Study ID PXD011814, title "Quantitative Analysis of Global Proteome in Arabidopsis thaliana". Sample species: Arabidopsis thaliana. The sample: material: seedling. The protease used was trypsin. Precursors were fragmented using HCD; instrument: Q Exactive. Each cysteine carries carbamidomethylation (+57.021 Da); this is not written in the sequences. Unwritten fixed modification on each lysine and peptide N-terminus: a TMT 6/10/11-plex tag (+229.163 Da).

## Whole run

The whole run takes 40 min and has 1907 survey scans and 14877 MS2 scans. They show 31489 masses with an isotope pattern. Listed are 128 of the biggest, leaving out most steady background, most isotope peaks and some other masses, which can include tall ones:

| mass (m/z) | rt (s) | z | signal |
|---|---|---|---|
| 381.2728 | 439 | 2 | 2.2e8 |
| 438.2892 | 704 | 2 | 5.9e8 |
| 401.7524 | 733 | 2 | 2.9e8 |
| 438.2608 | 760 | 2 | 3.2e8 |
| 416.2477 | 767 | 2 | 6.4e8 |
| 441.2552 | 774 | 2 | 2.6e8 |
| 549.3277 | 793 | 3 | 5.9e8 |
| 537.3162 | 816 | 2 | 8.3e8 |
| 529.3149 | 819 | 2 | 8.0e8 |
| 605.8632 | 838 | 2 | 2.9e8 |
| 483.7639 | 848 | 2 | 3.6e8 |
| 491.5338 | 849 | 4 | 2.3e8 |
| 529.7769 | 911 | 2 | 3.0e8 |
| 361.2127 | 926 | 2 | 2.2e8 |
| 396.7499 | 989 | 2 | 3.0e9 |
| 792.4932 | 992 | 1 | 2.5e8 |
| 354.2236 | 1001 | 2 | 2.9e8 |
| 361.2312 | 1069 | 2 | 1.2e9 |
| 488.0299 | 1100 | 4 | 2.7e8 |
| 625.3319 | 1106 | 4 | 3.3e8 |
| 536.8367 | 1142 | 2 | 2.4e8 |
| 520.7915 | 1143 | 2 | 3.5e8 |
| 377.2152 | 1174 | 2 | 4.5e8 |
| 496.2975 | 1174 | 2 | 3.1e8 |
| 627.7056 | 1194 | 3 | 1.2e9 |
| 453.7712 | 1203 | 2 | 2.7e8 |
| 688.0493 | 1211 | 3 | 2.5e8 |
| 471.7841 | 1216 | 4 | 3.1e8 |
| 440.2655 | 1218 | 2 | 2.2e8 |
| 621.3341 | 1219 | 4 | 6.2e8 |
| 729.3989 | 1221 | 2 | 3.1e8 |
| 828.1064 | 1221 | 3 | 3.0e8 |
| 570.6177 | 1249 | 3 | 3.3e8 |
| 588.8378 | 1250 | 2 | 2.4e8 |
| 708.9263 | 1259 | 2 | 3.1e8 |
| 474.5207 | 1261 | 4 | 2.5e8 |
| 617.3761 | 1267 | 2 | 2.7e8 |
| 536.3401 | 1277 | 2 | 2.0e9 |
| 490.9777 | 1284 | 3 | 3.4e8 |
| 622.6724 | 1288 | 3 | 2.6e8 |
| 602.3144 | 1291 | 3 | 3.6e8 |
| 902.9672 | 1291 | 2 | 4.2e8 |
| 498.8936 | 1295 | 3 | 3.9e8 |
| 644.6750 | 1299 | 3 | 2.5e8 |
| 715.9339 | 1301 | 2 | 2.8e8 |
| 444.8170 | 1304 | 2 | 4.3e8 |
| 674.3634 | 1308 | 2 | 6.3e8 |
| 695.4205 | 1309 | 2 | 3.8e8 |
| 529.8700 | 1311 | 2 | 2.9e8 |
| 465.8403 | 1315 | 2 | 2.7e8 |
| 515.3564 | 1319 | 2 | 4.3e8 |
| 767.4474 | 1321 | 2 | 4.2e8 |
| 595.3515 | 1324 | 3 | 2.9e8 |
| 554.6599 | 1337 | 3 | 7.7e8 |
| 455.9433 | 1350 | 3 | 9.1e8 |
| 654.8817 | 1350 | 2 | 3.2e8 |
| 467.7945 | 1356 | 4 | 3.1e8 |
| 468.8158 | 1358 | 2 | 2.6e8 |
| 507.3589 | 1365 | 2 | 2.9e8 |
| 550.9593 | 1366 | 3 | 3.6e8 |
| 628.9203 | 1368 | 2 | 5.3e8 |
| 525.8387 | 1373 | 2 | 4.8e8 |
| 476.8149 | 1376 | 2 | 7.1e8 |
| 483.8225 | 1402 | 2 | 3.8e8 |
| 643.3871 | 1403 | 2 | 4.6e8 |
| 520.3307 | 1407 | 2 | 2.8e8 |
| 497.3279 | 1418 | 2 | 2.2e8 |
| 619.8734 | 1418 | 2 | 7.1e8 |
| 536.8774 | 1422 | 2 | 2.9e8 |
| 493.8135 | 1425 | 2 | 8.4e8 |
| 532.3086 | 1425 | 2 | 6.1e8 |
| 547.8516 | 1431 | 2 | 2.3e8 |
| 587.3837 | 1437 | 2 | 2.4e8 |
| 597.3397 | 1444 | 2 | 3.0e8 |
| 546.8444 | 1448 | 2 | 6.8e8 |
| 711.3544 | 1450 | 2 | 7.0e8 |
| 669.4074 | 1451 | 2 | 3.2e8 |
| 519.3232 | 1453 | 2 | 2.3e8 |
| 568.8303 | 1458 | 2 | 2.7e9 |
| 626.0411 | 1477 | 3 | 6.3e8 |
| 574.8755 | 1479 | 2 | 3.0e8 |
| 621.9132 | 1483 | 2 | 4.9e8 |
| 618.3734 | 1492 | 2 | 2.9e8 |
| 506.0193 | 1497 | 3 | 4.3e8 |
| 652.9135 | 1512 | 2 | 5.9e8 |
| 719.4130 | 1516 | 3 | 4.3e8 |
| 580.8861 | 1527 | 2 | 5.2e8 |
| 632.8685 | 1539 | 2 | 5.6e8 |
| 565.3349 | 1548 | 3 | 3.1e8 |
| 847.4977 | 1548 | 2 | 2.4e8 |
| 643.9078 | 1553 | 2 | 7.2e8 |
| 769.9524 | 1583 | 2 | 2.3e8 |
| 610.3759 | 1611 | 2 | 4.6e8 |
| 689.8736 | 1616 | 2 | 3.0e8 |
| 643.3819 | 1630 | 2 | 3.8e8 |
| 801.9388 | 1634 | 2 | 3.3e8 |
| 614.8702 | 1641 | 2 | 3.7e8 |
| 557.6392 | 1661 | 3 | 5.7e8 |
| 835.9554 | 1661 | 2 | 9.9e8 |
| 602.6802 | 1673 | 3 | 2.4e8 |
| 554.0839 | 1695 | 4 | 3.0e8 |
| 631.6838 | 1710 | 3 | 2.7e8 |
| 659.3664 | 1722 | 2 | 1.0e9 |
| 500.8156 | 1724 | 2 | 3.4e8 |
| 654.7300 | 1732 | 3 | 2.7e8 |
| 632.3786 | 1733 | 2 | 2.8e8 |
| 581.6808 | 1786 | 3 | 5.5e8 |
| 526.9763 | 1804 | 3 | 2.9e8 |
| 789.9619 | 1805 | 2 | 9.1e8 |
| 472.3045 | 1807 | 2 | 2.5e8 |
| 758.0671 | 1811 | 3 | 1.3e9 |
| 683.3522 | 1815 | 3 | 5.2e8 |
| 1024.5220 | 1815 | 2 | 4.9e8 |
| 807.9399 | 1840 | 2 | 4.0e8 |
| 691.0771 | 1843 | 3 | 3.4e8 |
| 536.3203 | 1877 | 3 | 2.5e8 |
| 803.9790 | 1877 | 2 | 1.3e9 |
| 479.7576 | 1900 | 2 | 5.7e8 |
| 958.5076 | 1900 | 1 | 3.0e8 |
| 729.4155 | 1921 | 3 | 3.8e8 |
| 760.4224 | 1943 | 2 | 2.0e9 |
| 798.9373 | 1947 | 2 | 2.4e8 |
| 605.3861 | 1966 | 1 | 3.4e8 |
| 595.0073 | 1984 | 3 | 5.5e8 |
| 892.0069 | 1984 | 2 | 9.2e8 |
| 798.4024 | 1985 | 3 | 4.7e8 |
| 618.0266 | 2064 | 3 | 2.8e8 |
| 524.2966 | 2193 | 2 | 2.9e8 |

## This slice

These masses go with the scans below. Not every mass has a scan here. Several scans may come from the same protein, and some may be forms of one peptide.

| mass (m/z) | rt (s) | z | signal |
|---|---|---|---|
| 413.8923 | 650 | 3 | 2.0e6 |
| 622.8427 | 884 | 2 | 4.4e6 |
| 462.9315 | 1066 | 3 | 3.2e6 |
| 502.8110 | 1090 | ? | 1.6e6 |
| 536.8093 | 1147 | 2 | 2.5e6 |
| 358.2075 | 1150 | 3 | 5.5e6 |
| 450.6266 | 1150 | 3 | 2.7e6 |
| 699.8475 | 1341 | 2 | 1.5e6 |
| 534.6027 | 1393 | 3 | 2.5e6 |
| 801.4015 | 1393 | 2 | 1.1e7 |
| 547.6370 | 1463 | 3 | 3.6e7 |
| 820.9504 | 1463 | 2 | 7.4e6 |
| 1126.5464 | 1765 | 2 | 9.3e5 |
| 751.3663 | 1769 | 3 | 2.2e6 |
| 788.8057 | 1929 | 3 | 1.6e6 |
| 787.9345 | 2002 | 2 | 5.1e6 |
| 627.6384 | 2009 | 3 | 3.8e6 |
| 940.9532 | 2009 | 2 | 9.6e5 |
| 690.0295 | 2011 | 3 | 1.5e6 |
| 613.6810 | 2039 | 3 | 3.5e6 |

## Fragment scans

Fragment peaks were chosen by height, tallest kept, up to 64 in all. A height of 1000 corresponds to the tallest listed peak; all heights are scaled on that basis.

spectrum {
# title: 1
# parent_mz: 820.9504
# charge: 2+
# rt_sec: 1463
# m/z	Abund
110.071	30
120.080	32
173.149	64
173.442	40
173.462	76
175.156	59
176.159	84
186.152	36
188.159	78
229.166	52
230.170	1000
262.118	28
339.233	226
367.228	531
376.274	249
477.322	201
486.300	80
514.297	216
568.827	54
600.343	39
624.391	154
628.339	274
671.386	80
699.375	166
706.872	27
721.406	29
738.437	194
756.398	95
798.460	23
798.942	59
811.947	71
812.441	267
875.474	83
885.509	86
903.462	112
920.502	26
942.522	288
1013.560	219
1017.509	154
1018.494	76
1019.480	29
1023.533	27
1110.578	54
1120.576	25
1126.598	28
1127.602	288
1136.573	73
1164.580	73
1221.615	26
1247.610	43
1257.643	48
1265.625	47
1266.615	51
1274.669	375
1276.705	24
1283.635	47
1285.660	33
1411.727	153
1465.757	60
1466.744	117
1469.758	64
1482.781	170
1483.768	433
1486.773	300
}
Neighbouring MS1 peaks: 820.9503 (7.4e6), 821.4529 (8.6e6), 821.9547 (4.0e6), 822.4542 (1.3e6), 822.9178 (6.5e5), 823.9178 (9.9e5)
Fragment assignments: y1+ +K (376.27) | y2+ +T (477.32) | y3+ +F (624.39) | y4+ +N (738.44) | y5+ +F (885.51) | y6+ +G (942.52) | y7+ +A (1013.56) | y8+ +N (1127.60) | y9+ +F (1274.67) | b1+ +H (367.23) | b2+ +F (514.30) | b3+ +N (628.34) | b4+ +A (699.38) | b5+ +G (756.40) | b6+ +F (903.46) | b7+ +N (1017.51) | b8+ +F (1164.58) | b9+ +T (1265.63) | y4-NH3+ (721.41) | y8-NH3+ (1110.58) | y9-NH3+ (1257.64) | b9-H2O+ (1247.61) | a1+ (339.23) | a2+ (486.30) | a3+ (600.34) | a6+ (875.47) | parent-H2O++ (811.95) | parent-NH3++ (812.44) | internal FN (262.12) | Imm-H (110.07) | Imm-F (120.08) | tag ion (230.17)
Possible identities: {"HFNAGFNFTK": "99%"}
Source protein: Mitochondrial outer membrane protein porin 3 (VDAC3, Q9SMX3)

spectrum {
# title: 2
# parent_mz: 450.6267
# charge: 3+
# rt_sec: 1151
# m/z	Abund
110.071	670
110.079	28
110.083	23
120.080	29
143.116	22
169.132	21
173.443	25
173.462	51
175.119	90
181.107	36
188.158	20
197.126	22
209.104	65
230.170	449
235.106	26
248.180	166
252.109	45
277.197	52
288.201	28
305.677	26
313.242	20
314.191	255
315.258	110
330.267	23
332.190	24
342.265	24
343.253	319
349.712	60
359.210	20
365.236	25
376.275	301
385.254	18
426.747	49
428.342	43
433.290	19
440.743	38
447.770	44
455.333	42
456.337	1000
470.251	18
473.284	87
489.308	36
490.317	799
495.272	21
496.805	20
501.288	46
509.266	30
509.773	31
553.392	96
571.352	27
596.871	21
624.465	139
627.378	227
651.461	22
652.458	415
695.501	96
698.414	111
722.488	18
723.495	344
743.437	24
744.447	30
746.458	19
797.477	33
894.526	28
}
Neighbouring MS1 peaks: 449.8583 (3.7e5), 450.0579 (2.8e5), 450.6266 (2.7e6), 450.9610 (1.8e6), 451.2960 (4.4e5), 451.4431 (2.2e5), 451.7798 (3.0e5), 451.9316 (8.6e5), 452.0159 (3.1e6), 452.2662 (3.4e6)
Fragment assignments: y1+ +K (376.28) | y2+ +N (490.32) | y3+ +H (627.38) | y3++ (314.19) | y4+ +A (698.41) | y4++ (349.71) | y5+ +V (797.48) | y6+ +P (894.53) | y6++ (447.77) | b1+ +I (343.25) | b2+ +L (456.34) | b3+ +P (553.39) | b4+ +V (652.46) | b5+ +A (723.50) | y3-NH3++ (305.68) | a1+ (315.26) | a2+ (428.34) | a4+ (624.47) | a5+ (695.50) | internal PV-CO (169.13) | internal AH-CO (181.11) | internal PV (197.13) | internal AH (209.10) | internal HN (252.11) | Imm-H (110.07) | tag ion (230.17)
Possible identities: {"ILPVAHNK": "99%"}
Source protein: hypothetical protein (At3g13940, A0A7G2EPU5)

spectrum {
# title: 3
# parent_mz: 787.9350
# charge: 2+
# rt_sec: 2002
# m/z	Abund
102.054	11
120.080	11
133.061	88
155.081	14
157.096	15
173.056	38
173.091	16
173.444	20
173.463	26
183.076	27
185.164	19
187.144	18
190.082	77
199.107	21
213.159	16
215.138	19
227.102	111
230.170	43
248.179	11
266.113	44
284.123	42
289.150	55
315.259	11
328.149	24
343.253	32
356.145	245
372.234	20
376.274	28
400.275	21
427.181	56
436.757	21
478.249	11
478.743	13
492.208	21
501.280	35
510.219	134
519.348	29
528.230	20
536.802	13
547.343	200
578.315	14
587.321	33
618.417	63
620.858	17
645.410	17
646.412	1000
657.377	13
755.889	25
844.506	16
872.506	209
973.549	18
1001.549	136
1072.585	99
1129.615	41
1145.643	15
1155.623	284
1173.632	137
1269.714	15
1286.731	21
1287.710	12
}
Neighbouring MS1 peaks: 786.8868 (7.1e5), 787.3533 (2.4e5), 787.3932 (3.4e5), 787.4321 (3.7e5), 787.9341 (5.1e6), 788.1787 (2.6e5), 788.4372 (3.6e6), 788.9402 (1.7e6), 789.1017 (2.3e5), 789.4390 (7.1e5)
Fragment assignments: y1+ +N (133.06) | y2+ +G (190.08) | y3+ +V (289.15) | b1+ +I (343.25) | b2+ +G (400.28) | b3+ +F (547.34) | b4+ +V (646.41) | b6+ +PE (872.51) | b7+ +E (1001.55) | b8+ +A (1072.59) | b9+ +T (1173.63) | y2-NH3+ (173.06) | b9-H2O+ (1155.62) | a1+ (315.26) | a3+ (519.35) | a4+ (618.42) | a6+ (844.51) | a7+ (973.55) | a9+ (1145.64) | internal AT-H2O (155.08) | internal VG (157.10) | internal AT (173.09) | internal IV-CO (185.16) | internal TI-CO (187.14) | internal PE-CO (199.11) | internal IV (213.16) | internal TI (215.14) | internal PE (227.10) | internal PEE (356.15) | internal PEEA (427.18) | internal PEEAT (528.23) | Imm-E (102.05) | Imm-F (120.08) | tag ion (230.17)
Possible identities: {"IGFVPEEATIVGN": "99%"}
Source protein: Ferredoxin-dependent glutamate synthase 1, chloroplastic/mitochondrial (GLU1, Q9ZNZ7)

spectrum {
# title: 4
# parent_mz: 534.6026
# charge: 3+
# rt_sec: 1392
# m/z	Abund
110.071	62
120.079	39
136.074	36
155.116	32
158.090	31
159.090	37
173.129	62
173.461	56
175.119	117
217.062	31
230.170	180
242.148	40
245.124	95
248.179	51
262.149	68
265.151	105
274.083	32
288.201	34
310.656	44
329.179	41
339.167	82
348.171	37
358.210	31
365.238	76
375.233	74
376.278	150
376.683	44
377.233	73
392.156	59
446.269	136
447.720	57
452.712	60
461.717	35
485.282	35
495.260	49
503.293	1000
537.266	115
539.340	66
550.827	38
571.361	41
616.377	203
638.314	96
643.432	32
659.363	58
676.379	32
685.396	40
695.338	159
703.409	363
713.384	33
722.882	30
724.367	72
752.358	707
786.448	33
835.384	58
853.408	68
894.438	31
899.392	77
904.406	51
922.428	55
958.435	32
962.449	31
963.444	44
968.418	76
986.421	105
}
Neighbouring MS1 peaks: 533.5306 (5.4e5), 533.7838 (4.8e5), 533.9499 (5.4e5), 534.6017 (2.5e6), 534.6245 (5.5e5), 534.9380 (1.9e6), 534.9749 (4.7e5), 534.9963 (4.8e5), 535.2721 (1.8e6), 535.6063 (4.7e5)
Fragment assignments: y1+ +R (175.12) | y2+ +S (262.15) | y3+ +I (375.23) | y4+ +A (446.27) | y5+ +G (503.29) | y6+ +L (616.38) | y7+ +S (703.41) | b1+ +F (377.23) | b2+ +C (537.27) | b3+ +T (638.31) | b4+ +G (695.34) | b5+ +G (752.36) | b6+ +M(ox) (899.39) | b7+ +S (986.42) | y1-NH3+ (158.09) | y2-NH3+ (245.12) | y3-NH3+ (358.21) | y5-H2O+ (485.28) | y7-H2O+ (685.40) | y8-CH4SO+ (786.45) | b7-CH4SO+ (922.43) | b7-H2O+ (968.42) | a5+ (724.37) | internal LGA (242.15) | internal SLGA (329.18) | Imm-F (120.08) | tag ion (230.17)
Possible identities: {"FCTGGM(ox)SLGAISR": "99%"}
Source protein: Ferredoxin-dependent glutamate synthase 1, chloroplastic/mitochondrial (GLU1, Q9ZNZ7) (or a close relative)

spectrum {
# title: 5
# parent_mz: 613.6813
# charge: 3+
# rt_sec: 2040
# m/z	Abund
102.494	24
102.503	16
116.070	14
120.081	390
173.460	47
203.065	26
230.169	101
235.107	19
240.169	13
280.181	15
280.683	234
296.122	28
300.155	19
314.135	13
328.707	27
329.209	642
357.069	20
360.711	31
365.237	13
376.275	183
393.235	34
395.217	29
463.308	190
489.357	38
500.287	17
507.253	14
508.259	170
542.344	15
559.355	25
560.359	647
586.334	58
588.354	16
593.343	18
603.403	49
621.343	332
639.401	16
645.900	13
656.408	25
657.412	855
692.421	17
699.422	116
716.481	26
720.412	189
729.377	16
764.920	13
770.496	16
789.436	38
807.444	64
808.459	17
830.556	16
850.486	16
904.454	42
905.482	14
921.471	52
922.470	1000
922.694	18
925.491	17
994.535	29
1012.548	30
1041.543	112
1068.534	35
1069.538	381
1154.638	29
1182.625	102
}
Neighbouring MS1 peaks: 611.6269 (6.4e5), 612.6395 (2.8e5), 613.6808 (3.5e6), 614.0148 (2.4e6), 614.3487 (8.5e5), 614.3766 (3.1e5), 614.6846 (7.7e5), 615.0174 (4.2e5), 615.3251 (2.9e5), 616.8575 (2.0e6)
Fragment assignments: y1+ +K (376.28) | y2+ +S (463.31) | y3+ +P (560.36) | y3++ (280.68) | y4+ +P (657.41) | y4++ (329.21) | y5+ +L (770.50) | b1+ +Y (393.24) | b2+ +D (508.26) | b3+ +L (621.34) | b4+ +V (720.41) | b5+ +S (807.44) | b6+ +D (922.47) | b7+ +F (1069.54) | b8+ +L (1182.63) | y3-H2O+ (542.34) | y4-H2O+ (639.40) | b5-H2O+ (789.44) | b6-H2O+ (904.45) | a1+ (365.24) | a3+ (593.34) | a4+ (692.42) | a7+ (1041.54) | internal SD (203.07) | Imm-F (120.08) | tag ion (230.17)
Possible identities: {"YDLVSDFLPPSK": "99%"}
Source protein: Phytyl ester synthase 1, chloroplastic (PES1, Q9ZVN2)

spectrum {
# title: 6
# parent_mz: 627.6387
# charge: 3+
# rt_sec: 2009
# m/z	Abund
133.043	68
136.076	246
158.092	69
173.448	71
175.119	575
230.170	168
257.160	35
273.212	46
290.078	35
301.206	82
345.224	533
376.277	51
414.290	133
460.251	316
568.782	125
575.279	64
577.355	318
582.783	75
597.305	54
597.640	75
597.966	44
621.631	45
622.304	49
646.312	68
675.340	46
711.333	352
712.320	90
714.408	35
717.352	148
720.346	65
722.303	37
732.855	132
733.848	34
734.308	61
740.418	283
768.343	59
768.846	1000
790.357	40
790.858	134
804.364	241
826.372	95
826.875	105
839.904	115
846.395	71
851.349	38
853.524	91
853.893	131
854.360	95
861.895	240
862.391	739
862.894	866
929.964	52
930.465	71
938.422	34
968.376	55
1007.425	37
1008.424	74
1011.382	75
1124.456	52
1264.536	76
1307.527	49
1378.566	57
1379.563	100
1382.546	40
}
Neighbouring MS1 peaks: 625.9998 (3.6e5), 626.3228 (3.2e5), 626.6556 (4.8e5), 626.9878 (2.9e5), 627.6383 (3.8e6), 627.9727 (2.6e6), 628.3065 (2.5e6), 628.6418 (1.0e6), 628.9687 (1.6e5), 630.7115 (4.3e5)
Fragment assignments: y1+ +R (175.12) | y3+ +AV (345.22) | y4+ +D (460.25) | y5+ +D (575.28) | y6+ +A (646.31) | y7+ +A (717.35) | y12++ (734.31) | y13++ +L (790.86) | b1+ +A (301.21) | b2+ +L (414.29) | b3+ +Y (577.36) | b4+ +Y (740.42) | y1-NH3+ (158.09) | y2-NH3+ (257.16) | y8-NH3+ (851.35) | y9-NH3+ (1011.38) | y10-NH3+ (1124.46) | a1+ (273.21) | parent-H2O+++ (621.63) | Imm-C(cam) (133.04) | Imm-Y (136.08) | tag ion (230.17)
Possible identities: {"ALYYLCEAADDAVR + a sodium ion in place of a proton (+21.982 Da) (site open)": "90%"}
Source protein: Ferredoxin-dependent glutamate synthase 1, chloroplastic/mitochondrial (GLU1, Q9ZNZ7)

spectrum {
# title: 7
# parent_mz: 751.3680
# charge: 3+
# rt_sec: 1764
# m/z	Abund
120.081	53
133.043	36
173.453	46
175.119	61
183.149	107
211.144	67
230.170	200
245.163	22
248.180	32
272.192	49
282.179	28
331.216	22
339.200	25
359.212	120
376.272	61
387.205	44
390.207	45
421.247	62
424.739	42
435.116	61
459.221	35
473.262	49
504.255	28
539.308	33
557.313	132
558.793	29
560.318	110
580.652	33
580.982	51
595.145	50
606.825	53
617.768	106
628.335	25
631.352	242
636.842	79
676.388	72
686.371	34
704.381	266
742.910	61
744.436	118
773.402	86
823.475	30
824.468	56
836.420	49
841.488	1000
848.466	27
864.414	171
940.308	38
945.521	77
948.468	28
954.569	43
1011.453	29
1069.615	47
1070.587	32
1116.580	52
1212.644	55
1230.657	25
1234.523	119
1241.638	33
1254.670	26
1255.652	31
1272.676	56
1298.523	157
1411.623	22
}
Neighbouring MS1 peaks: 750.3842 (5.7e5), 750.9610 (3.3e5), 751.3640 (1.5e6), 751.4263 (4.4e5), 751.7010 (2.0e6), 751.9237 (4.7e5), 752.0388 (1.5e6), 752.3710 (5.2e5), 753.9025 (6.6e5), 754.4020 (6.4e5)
Fragment assignments: y1+ +R (175.12) | y3+ +SQ (390.21) | y5+ +GL (560.32) | y6+ +A (631.35) | y7+ +L (744.44) | y8+ +P (841.49) | y8++ (421.25) | y9+ +I (954.57) | y10+ +D (1069.62) | y12+ +GD (1241.64) | b1+ +E (359.21) | b3+ +PT (557.31) | b4+ +F (704.38) | b5+ +C (864.41) | b6+ +M(ox) (1011.45) | b9+ +GDD (1298.52) | b10+ +I (1411.62) | y8-H2O+ (823.48) | y8-NH3+ (824.47) | b3-H2O+ (539.31) | b4-H2O+ (686.37) | b9-CH4SO+ (1234.52) | a1+ (331.22) | a4+ (676.39) | a5+ (836.42) | internal IP-CO (183.15) | internal IP (211.14) | internal PLA (282.18) | internal M(ox)GDD (435.12) | Imm-F (120.08) | Imm-C(cam) (133.04) | tag ion (230.17)
Possible identities: {"EPTFCM(ox)GDDIPLAGLSQR": "99%"}
Source protein: Ferredoxin-dependent glutamate synthase 1, chloroplastic/mitochondrial (GLU1, Q9ZNZ7)

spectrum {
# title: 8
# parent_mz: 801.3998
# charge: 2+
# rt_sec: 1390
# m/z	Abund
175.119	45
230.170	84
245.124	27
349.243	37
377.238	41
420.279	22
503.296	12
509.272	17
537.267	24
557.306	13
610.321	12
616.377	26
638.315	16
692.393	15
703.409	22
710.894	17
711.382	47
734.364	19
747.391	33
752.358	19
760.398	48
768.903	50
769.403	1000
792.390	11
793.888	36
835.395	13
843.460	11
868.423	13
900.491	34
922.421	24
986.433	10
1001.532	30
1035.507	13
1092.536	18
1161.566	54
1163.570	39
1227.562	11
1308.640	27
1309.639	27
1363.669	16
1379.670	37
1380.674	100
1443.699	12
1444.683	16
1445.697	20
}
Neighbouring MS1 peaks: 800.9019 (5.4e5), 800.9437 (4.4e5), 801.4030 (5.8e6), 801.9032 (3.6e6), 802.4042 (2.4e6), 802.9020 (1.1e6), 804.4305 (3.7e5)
Same neutral mass as scan 4, at another charge and at about the same time. Shared peaks include scan 4's b2+, b3+, b5+, b7+, y1+, y5+, y6+ and y7+.
Fragment assignments: y1+ +R (175.12) | y5+ (503.30) | y6+ +L (616.38) | y7+ +S (703.41) | b1+ +F (377.24) | b2+ +C (537.27) | b3+ +T (638.32) | b5+ +GG (752.36) | b7+ +M(ox)S (986.43) | b10+ +LGA (1227.56) | y2-NH3+ (245.12) | y10-CH4SO+ (900.49) | y11-CH4SO+ (1001.53) | y12-CH4SO+ (1161.57) | b6-CH4SO+ (835.40) | b8-CH4SO+ (1035.51) | b9-CH4SO+ (1092.54) | b10-CH4SO+ (1163.57) | a1+ (349.24) | a2+ (509.27) | a3+ (610.32) | parent-CH4SO++ (769.40) | parent-H2O++ (792.39) | tag ion (230.17)
Possible identities: {"FCTGGM(ox)SLGAISR": "90%"}
Source protein: Ferredoxin-dependent glutamate synthase 1, chloroplastic/mitochondrial (GLU1, Q9ZNZ7) (or a close relative)

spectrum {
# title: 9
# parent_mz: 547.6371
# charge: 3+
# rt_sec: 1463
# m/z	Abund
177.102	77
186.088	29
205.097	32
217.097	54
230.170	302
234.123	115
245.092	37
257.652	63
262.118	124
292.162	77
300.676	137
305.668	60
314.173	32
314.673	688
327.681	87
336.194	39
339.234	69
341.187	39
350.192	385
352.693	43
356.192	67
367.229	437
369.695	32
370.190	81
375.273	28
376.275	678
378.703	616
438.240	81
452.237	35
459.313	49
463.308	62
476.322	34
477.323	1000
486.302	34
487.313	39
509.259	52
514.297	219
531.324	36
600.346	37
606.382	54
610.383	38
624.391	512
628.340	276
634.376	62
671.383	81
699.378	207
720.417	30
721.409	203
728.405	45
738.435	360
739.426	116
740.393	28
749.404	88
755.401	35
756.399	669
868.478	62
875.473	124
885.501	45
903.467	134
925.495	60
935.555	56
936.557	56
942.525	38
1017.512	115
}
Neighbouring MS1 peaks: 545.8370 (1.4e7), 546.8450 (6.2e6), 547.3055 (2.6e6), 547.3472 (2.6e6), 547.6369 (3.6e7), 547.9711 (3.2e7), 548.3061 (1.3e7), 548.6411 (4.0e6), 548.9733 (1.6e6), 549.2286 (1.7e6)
The same neutral mass as scan 1, at another charge and at about the same time. The peaks in common include scan 1's b6+, b7+, y1+, y2+, y3+, y4+, y5+ and y6+.
Fragment assignments: y1+ +K (376.28) | y2+ +T (477.32) | y3+ +F (624.39) | y4+ +N (738.44) | y5+ +F (885.50) | y6+ +G (942.53) | b1+ +H (367.23) | b2+ +F (514.30) | b2++ (257.65) | b3+ +N (628.34) | b3++ (314.67) | b4+ +A (699.38) | b4++ (350.19) | b5+ +G (756.40) | b5++ (378.70) | b6+ +F (903.47) | b6++ (452.24) | b7+ +N (1017.51) | b7++ (509.26) | y2-H2O+ (459.31) | y3-H2O+ (606.38) | y4-H2O+ (720.42) | y4-NH3+ (721.41) | y5-NH3+ (868.48) | y6-NH3+ (925.50) | b3-H2O++ (305.67) | b4-H2O++ (341.19) | b5-H2O++ (369.70) | b5-NH3++ (370.19) | a1+ (339.23) | a2+ (486.30) | a3+ (600.35) | a4+ (671.38) | a5+ (728.41) | a6+ (875.47) | internal GF-CO (177.10) | internal NA (186.09) | internal GF (205.10) | internal FN-CO (234.12) | internal FN (262.12) | tag ion (230.17)
Possible identities: {"HFNAGFNFTK": "99%"}
Source protein: Mitochondrial outer membrane protein porin 3 (VDAC3, Q9SMX3)

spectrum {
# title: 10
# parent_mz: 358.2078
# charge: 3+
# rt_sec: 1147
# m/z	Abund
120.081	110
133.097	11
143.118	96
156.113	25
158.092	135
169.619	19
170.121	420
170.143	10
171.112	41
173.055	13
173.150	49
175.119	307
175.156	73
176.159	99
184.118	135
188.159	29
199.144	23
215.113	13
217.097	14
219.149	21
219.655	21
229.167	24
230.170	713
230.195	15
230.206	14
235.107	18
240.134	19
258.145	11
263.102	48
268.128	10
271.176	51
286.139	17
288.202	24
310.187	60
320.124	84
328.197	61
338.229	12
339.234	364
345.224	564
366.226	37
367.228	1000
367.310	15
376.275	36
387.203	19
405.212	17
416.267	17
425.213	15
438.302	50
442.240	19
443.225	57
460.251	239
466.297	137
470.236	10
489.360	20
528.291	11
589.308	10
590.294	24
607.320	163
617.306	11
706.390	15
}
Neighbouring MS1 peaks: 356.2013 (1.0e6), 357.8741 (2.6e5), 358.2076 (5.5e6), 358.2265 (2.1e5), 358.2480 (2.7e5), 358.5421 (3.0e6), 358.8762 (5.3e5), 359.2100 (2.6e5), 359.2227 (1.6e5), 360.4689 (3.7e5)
Fragment assignments: y1+ +R (175.12) | y2+ +L (288.20) | y3+ +G (345.22) | y4+ +D (460.25) | y5+ +F (607.32) | y6+ +V (706.39) | b1+ +H (367.23) | b1++ (184.12) | b2+ +V (466.30) | y1-NH3+ (158.09) | y2-NH3+ (271.18) | y3-NH3+ (328.20) | y4-H2O+ (442.24) | y4-NH3+ (443.23) | y5-H2O+ (589.31) | y5-NH3+ (590.29) | a1+ (339.23) | a2+ (438.30) | internal GL-CO (143.12) | internal GL (171.11) | internal DG (173.06) | internal FD-CO (235.11) | internal FD (263.10) | internal DGL (286.14) | internal FDG (320.12) | Imm-F (120.08) | tag ion (230.17)
Possible identities: {"HVFDGLR": "99%"}
Source protein: 16S rRNA processing protein RimM family (At5g46420, Q9FHG3)

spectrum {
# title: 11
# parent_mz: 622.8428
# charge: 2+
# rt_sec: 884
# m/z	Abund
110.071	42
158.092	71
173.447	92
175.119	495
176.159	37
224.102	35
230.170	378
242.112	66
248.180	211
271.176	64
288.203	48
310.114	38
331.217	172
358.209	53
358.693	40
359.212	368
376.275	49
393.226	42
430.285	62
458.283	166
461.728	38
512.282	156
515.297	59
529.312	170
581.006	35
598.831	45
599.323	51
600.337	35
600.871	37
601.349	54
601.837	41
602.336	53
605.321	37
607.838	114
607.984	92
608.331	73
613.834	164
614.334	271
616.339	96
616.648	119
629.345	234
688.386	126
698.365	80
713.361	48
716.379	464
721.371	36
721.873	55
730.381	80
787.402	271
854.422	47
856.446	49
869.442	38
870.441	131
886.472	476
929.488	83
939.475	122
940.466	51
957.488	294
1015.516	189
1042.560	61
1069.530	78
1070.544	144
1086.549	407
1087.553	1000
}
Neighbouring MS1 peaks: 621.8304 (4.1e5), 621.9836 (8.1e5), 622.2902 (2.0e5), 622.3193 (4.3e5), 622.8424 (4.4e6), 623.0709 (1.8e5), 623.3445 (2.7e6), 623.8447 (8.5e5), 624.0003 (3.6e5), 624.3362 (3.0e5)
Fragment assignments: y1+ +R (175.12) | y2+ +I (288.20) | y5+ +PGS (529.31) | y6+ +S (616.34) | y7+ +N (730.38) | y8+ +G (787.40) | y9+ +V (886.47) | b1+ +E (359.21) | b2+ +V (458.28) | b3+ +G (515.30) | b4+ +N (629.35) | b5+ +S (716.38) | b7+ +PG (870.44) | b8+ +S (957.49) | y1-NH3+ (158.09) | y2-NH3+ (271.18) | y3-NH3+ (358.21) | y5-NH3+ (512.28) | y6-NH3+ (599.32) | y7-NH3+ (713.36) | y9-NH3+ (869.44) | b5-H2O+ (698.37) | b8-H2O+ (939.48) | b8-NH3+ (940.47) | a1+ (331.22) | a2+ (430.29) | a4+ (601.35) | a5+ (688.39) | a8+ (929.49) | parent-H2O++ (613.83) | parent-NH3++ (614.33) | internal SPG-H2O (224.10) | internal SPG (242.11) | tag ion (230.17)
Possible identities: {"EVGNSPGSIR": "99%"}
Source protein: Serine-threonine kinase receptor-associated protein (XIW1, Q9XI22)

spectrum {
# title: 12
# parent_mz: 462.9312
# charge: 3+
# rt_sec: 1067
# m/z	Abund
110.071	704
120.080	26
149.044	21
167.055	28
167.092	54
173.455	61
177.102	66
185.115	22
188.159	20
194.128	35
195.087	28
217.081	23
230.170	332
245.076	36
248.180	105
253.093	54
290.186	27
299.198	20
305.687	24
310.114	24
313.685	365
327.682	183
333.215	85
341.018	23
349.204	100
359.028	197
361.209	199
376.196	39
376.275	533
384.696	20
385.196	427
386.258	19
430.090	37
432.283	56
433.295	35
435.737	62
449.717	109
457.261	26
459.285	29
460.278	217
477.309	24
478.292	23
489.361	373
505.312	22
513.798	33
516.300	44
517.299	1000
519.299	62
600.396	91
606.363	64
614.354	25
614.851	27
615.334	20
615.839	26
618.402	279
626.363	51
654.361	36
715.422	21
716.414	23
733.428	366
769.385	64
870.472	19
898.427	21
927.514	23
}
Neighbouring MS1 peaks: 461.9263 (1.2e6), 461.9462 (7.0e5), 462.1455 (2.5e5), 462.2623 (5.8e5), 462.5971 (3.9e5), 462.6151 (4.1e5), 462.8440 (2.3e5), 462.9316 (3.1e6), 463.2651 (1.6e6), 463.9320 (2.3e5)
Fragment assignments: y1+ +K (376.28) | y2+ +L (489.36) | y3+ +E (618.40) | y4+ +D (733.43) | y6+ +GH (927.51) | b1+ +M (361.21) | b2+ +V (460.28) | b3+ +G (517.30) | b4+ +H (654.36) | b4++ (327.68) | b5+ +D (769.39) | b5++ (385.20) | b6+ +E (898.43) | b6++ (449.72) | y3-H2O+ (600.40) | y4-H2O+ (715.42) | a1+ (333.22) | a2+ (432.28) | a4+ (626.36) | internal GH-CO (167.09) | internal GH (195.09) | internal DE-CO (217.08) | internal DE (245.08) | internal HD (253.09) | internal GHD (310.11) | Imm-H (110.07) | tag ion (230.17)
Possible identities: {"MVGHDELK": "99%"}
Source protein: Vesicle-associated protein 2-2 (PVA22, B9DHD7)

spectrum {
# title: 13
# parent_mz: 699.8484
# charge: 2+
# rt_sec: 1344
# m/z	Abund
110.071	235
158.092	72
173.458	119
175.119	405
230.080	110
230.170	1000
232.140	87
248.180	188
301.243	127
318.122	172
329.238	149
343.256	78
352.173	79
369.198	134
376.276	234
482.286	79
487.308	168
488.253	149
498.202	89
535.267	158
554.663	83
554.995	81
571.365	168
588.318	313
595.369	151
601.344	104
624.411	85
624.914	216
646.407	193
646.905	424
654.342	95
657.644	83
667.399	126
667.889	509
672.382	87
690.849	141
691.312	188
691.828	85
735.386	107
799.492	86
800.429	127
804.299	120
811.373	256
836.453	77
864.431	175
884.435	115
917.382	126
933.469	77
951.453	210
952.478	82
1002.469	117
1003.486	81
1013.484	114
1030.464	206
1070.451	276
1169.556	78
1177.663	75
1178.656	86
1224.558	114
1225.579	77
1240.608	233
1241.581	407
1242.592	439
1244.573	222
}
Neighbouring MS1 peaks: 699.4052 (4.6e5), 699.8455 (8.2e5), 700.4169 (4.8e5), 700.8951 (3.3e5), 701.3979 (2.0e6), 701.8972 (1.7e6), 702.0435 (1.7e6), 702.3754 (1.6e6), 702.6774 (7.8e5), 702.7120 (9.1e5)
Fragment assignments: y1+ +R (175.12) | y4+ +SIC (535.27) | y6+ +FE (811.37) | y9+ +SGD (1070.45) | b1+ +V (329.24) | b4+ +SGD (588.32) | b5+ +F (735.39) | b6+ +E (864.43) | b7+ +S (951.45) | b9+ +IC (1224.56) | y1-NH3+ (158.09) | y2-NH3+ (318.12) | a1+ (301.24) | parent-H2O++ (690.85) | tag ion (230.17)
Possible identities: {"VSGDFESICR": "99%"}
Source protein: Long chain acyl-CoA synthetase 3 (LACS3, Q9C7W4)

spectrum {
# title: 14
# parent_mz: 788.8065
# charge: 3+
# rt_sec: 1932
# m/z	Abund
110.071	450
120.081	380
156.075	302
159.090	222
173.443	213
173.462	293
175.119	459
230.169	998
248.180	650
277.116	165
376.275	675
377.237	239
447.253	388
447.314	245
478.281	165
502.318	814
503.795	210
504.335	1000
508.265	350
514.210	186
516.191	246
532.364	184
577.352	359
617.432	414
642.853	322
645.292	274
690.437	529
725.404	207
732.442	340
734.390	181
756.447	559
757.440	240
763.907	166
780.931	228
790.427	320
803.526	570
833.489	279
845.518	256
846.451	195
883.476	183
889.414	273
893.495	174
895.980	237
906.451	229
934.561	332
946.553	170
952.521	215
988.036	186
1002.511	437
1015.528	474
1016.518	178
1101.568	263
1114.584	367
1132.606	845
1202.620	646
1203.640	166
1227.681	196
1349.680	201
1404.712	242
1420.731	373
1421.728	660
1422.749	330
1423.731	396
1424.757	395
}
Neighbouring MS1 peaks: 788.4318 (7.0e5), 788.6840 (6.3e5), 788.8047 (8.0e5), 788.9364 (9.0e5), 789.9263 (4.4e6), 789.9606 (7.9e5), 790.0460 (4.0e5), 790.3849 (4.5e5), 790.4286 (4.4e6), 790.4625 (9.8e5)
Fragment assignments: y1+ +K (376.28) | y2+ +Q (504.34) | b5+ (756.45) | b6+ +H (893.50) | b6++ (447.25) | b7++ +I (503.80) | Imm-H (110.07) | tag ion (230.17)
Possible identities: {"NLLADHILNVNSTLLQK": "30%", "none of these": "70%"}
Source protein: 16S rRNA processing protein RimM family (At5g46420, Q9FHG3), if the peptide is right

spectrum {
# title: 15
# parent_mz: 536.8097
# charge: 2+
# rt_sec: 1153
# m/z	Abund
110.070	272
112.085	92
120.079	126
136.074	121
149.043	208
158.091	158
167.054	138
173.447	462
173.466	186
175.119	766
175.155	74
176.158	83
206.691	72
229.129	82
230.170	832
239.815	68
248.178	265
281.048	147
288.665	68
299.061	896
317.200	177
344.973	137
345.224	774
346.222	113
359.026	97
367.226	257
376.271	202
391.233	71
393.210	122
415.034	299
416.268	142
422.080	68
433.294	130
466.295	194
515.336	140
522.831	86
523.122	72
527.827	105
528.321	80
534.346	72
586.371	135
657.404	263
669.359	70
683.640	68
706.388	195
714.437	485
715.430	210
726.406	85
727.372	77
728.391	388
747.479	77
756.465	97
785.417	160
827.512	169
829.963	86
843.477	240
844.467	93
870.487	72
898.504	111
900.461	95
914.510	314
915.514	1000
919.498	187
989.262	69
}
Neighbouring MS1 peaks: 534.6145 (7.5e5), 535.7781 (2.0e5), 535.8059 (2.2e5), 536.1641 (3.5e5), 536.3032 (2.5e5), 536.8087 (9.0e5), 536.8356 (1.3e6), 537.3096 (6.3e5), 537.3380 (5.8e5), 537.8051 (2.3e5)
Same neutral mass as scan 10, at another charge and at about the same time. Shared peaks include that scan's b1+, b2+, y1+, y3+ and y6+.
Fragment assignments: y1+ +R (175.12) | y3+ +GL (345.22) | y6+ +VFD (706.39) | b1+ +H (367.23) | b2+ +V (466.30) | b4+ +FD (728.39) | b5+ +G (785.42) | b5++ (393.21) | b6+ +L (898.50) | y1-NH3+ (158.09) | Imm-H (110.07) | Imm-R-NH3 (112.09) | Imm-F (120.08) | tag ion (230.17)
Possible identities: {"HVFDGLR": "90%"}
Source protein: 16S rRNA processing protein RimM family (At5g46420, Q9FHG3)
Likely co-fragmented peptide: SVVAAGLAR (2+), giving b2+ (416.27) | b3+ (515.34) | b4+ (586.37) | y7+ (657.40) | b6+ (714.44) | b7+ (827.51)

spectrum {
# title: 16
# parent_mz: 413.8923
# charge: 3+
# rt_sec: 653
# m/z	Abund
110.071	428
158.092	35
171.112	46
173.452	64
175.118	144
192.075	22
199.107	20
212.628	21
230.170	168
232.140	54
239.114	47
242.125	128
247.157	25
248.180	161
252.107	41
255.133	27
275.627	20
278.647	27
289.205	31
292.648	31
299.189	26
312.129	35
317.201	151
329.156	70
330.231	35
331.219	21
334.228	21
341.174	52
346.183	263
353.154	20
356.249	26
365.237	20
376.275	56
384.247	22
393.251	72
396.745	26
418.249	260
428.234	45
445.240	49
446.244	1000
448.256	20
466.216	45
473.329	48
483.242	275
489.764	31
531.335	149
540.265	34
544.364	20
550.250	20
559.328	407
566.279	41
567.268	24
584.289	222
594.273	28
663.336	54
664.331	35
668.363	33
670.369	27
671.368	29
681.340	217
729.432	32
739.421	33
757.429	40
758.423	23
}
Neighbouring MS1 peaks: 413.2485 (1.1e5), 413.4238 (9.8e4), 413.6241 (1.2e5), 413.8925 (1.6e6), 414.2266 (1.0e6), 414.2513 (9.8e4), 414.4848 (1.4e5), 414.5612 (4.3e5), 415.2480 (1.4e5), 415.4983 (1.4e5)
Fragment assignments: y1+ +R (175.12) | y2+ +G (232.14) | y3+ +N (346.18) | y4+ +H (483.24) | y4++ (242.13) | y5+ +T (584.29) | y5++ (292.65) | y6+ +P (681.34) | y6++ (341.17) | b1+ +S (317.20) | b2+ +E (446.24) | b3+ +I (559.33) | b5+ +PT (757.43) | y1-NH3+ (158.09) | y3-NH3+ (329.16) | y4-NH3+ (466.22) | y5-H2O+ (566.28) | y6-H2O+ (663.34) | b2-H2O+ (428.23) | b5-H2O+ (739.42) | a1+ (289.21) | a2+ (418.25) | a3+ (531.34) | a5+ (729.43) | internal PT-CO (171.11) | internal PT (199.11) | internal TH (239.11) | internal HN (252.11) | internal THN (353.15) | Imm-H (110.07) | tag ion (230.17)
Possible identities: {"SEIPTHNGR": "99%"}
Source protein: Peptidyl-prolyl cis-trans isomerase CYP21-3, mitochondrial (CYP21-3, Q94A16)

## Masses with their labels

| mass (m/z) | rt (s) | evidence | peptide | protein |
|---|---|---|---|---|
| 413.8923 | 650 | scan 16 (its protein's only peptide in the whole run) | SEIPTHNGR | CYP21-3 (rests on one peptide) |
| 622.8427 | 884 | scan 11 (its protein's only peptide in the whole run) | EVGNSPGSIR | XIW1 (rests on one peptide) |
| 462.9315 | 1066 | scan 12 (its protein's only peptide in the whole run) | MVGHDELK | PVA22 (rests on one peptide) |
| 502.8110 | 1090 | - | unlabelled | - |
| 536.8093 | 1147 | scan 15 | HVFDGLR | 16S rRNA processing protein RimM family (Q9FHG3) |
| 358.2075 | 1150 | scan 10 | HVFDGLR | 16S rRNA processing protein RimM family (Q9FHG3) |
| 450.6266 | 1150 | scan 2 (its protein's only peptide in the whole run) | ILPVAHNK | hypothetical protein (A0A7G2EPU5) (rests on one peptide) |
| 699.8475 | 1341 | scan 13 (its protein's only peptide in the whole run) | VSGDFESICR | LACS3 (rests on one peptide) |
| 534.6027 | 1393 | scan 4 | FCTGGM(ox)SLGAISR | GLU1 (or a close relative) |
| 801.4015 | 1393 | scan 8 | FCTGGM(ox)SLGAISR | GLU1 (or a close relative) |
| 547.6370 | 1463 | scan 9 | HFNAGFNFTK | VDAC3 |
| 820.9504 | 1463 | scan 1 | HFNAGFNFTK | VDAC3 |
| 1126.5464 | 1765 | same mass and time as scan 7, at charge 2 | EPTFCM(ox)GDDIPLAGLSQR | GLU1 |
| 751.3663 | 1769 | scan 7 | EPTFCM(ox)GDDIPLAGLSQR | GLU1 |
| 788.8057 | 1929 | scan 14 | NLLADHILNVNSTLLQK (only a guess) | 16S rRNA processing protein RimM family (Q9FHG3), if the peptide is right |
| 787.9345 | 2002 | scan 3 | IGFVPEEATIVGN | GLU1 |
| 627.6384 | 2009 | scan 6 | ALYYLCEAADDAVR and a sodium ion in place of a proton (+21.982 Da), position not fixed by the fragments | GLU1 |
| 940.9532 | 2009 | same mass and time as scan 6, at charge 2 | ALYYLCEAADDAVR + a sodium ion in place of a proton (+21.982 Da) (site open) | GLU1 |
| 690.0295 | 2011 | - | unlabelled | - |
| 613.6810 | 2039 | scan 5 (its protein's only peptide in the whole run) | YDLVSDFLPPSK | PES1 (rests on one peptide) |

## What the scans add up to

- Scans 3, 4, 6, 7 and 8: 4 peptides of Ferredoxin-dependent glutamate synthase 1, chloroplastic/mitochondrial (GLU1, Q9ZNZ7). These scans cover residues 579-596, 691-704, 971-983 and 1450-1462 of its 1622 residues. 1 of the peptides could also come from a close relative.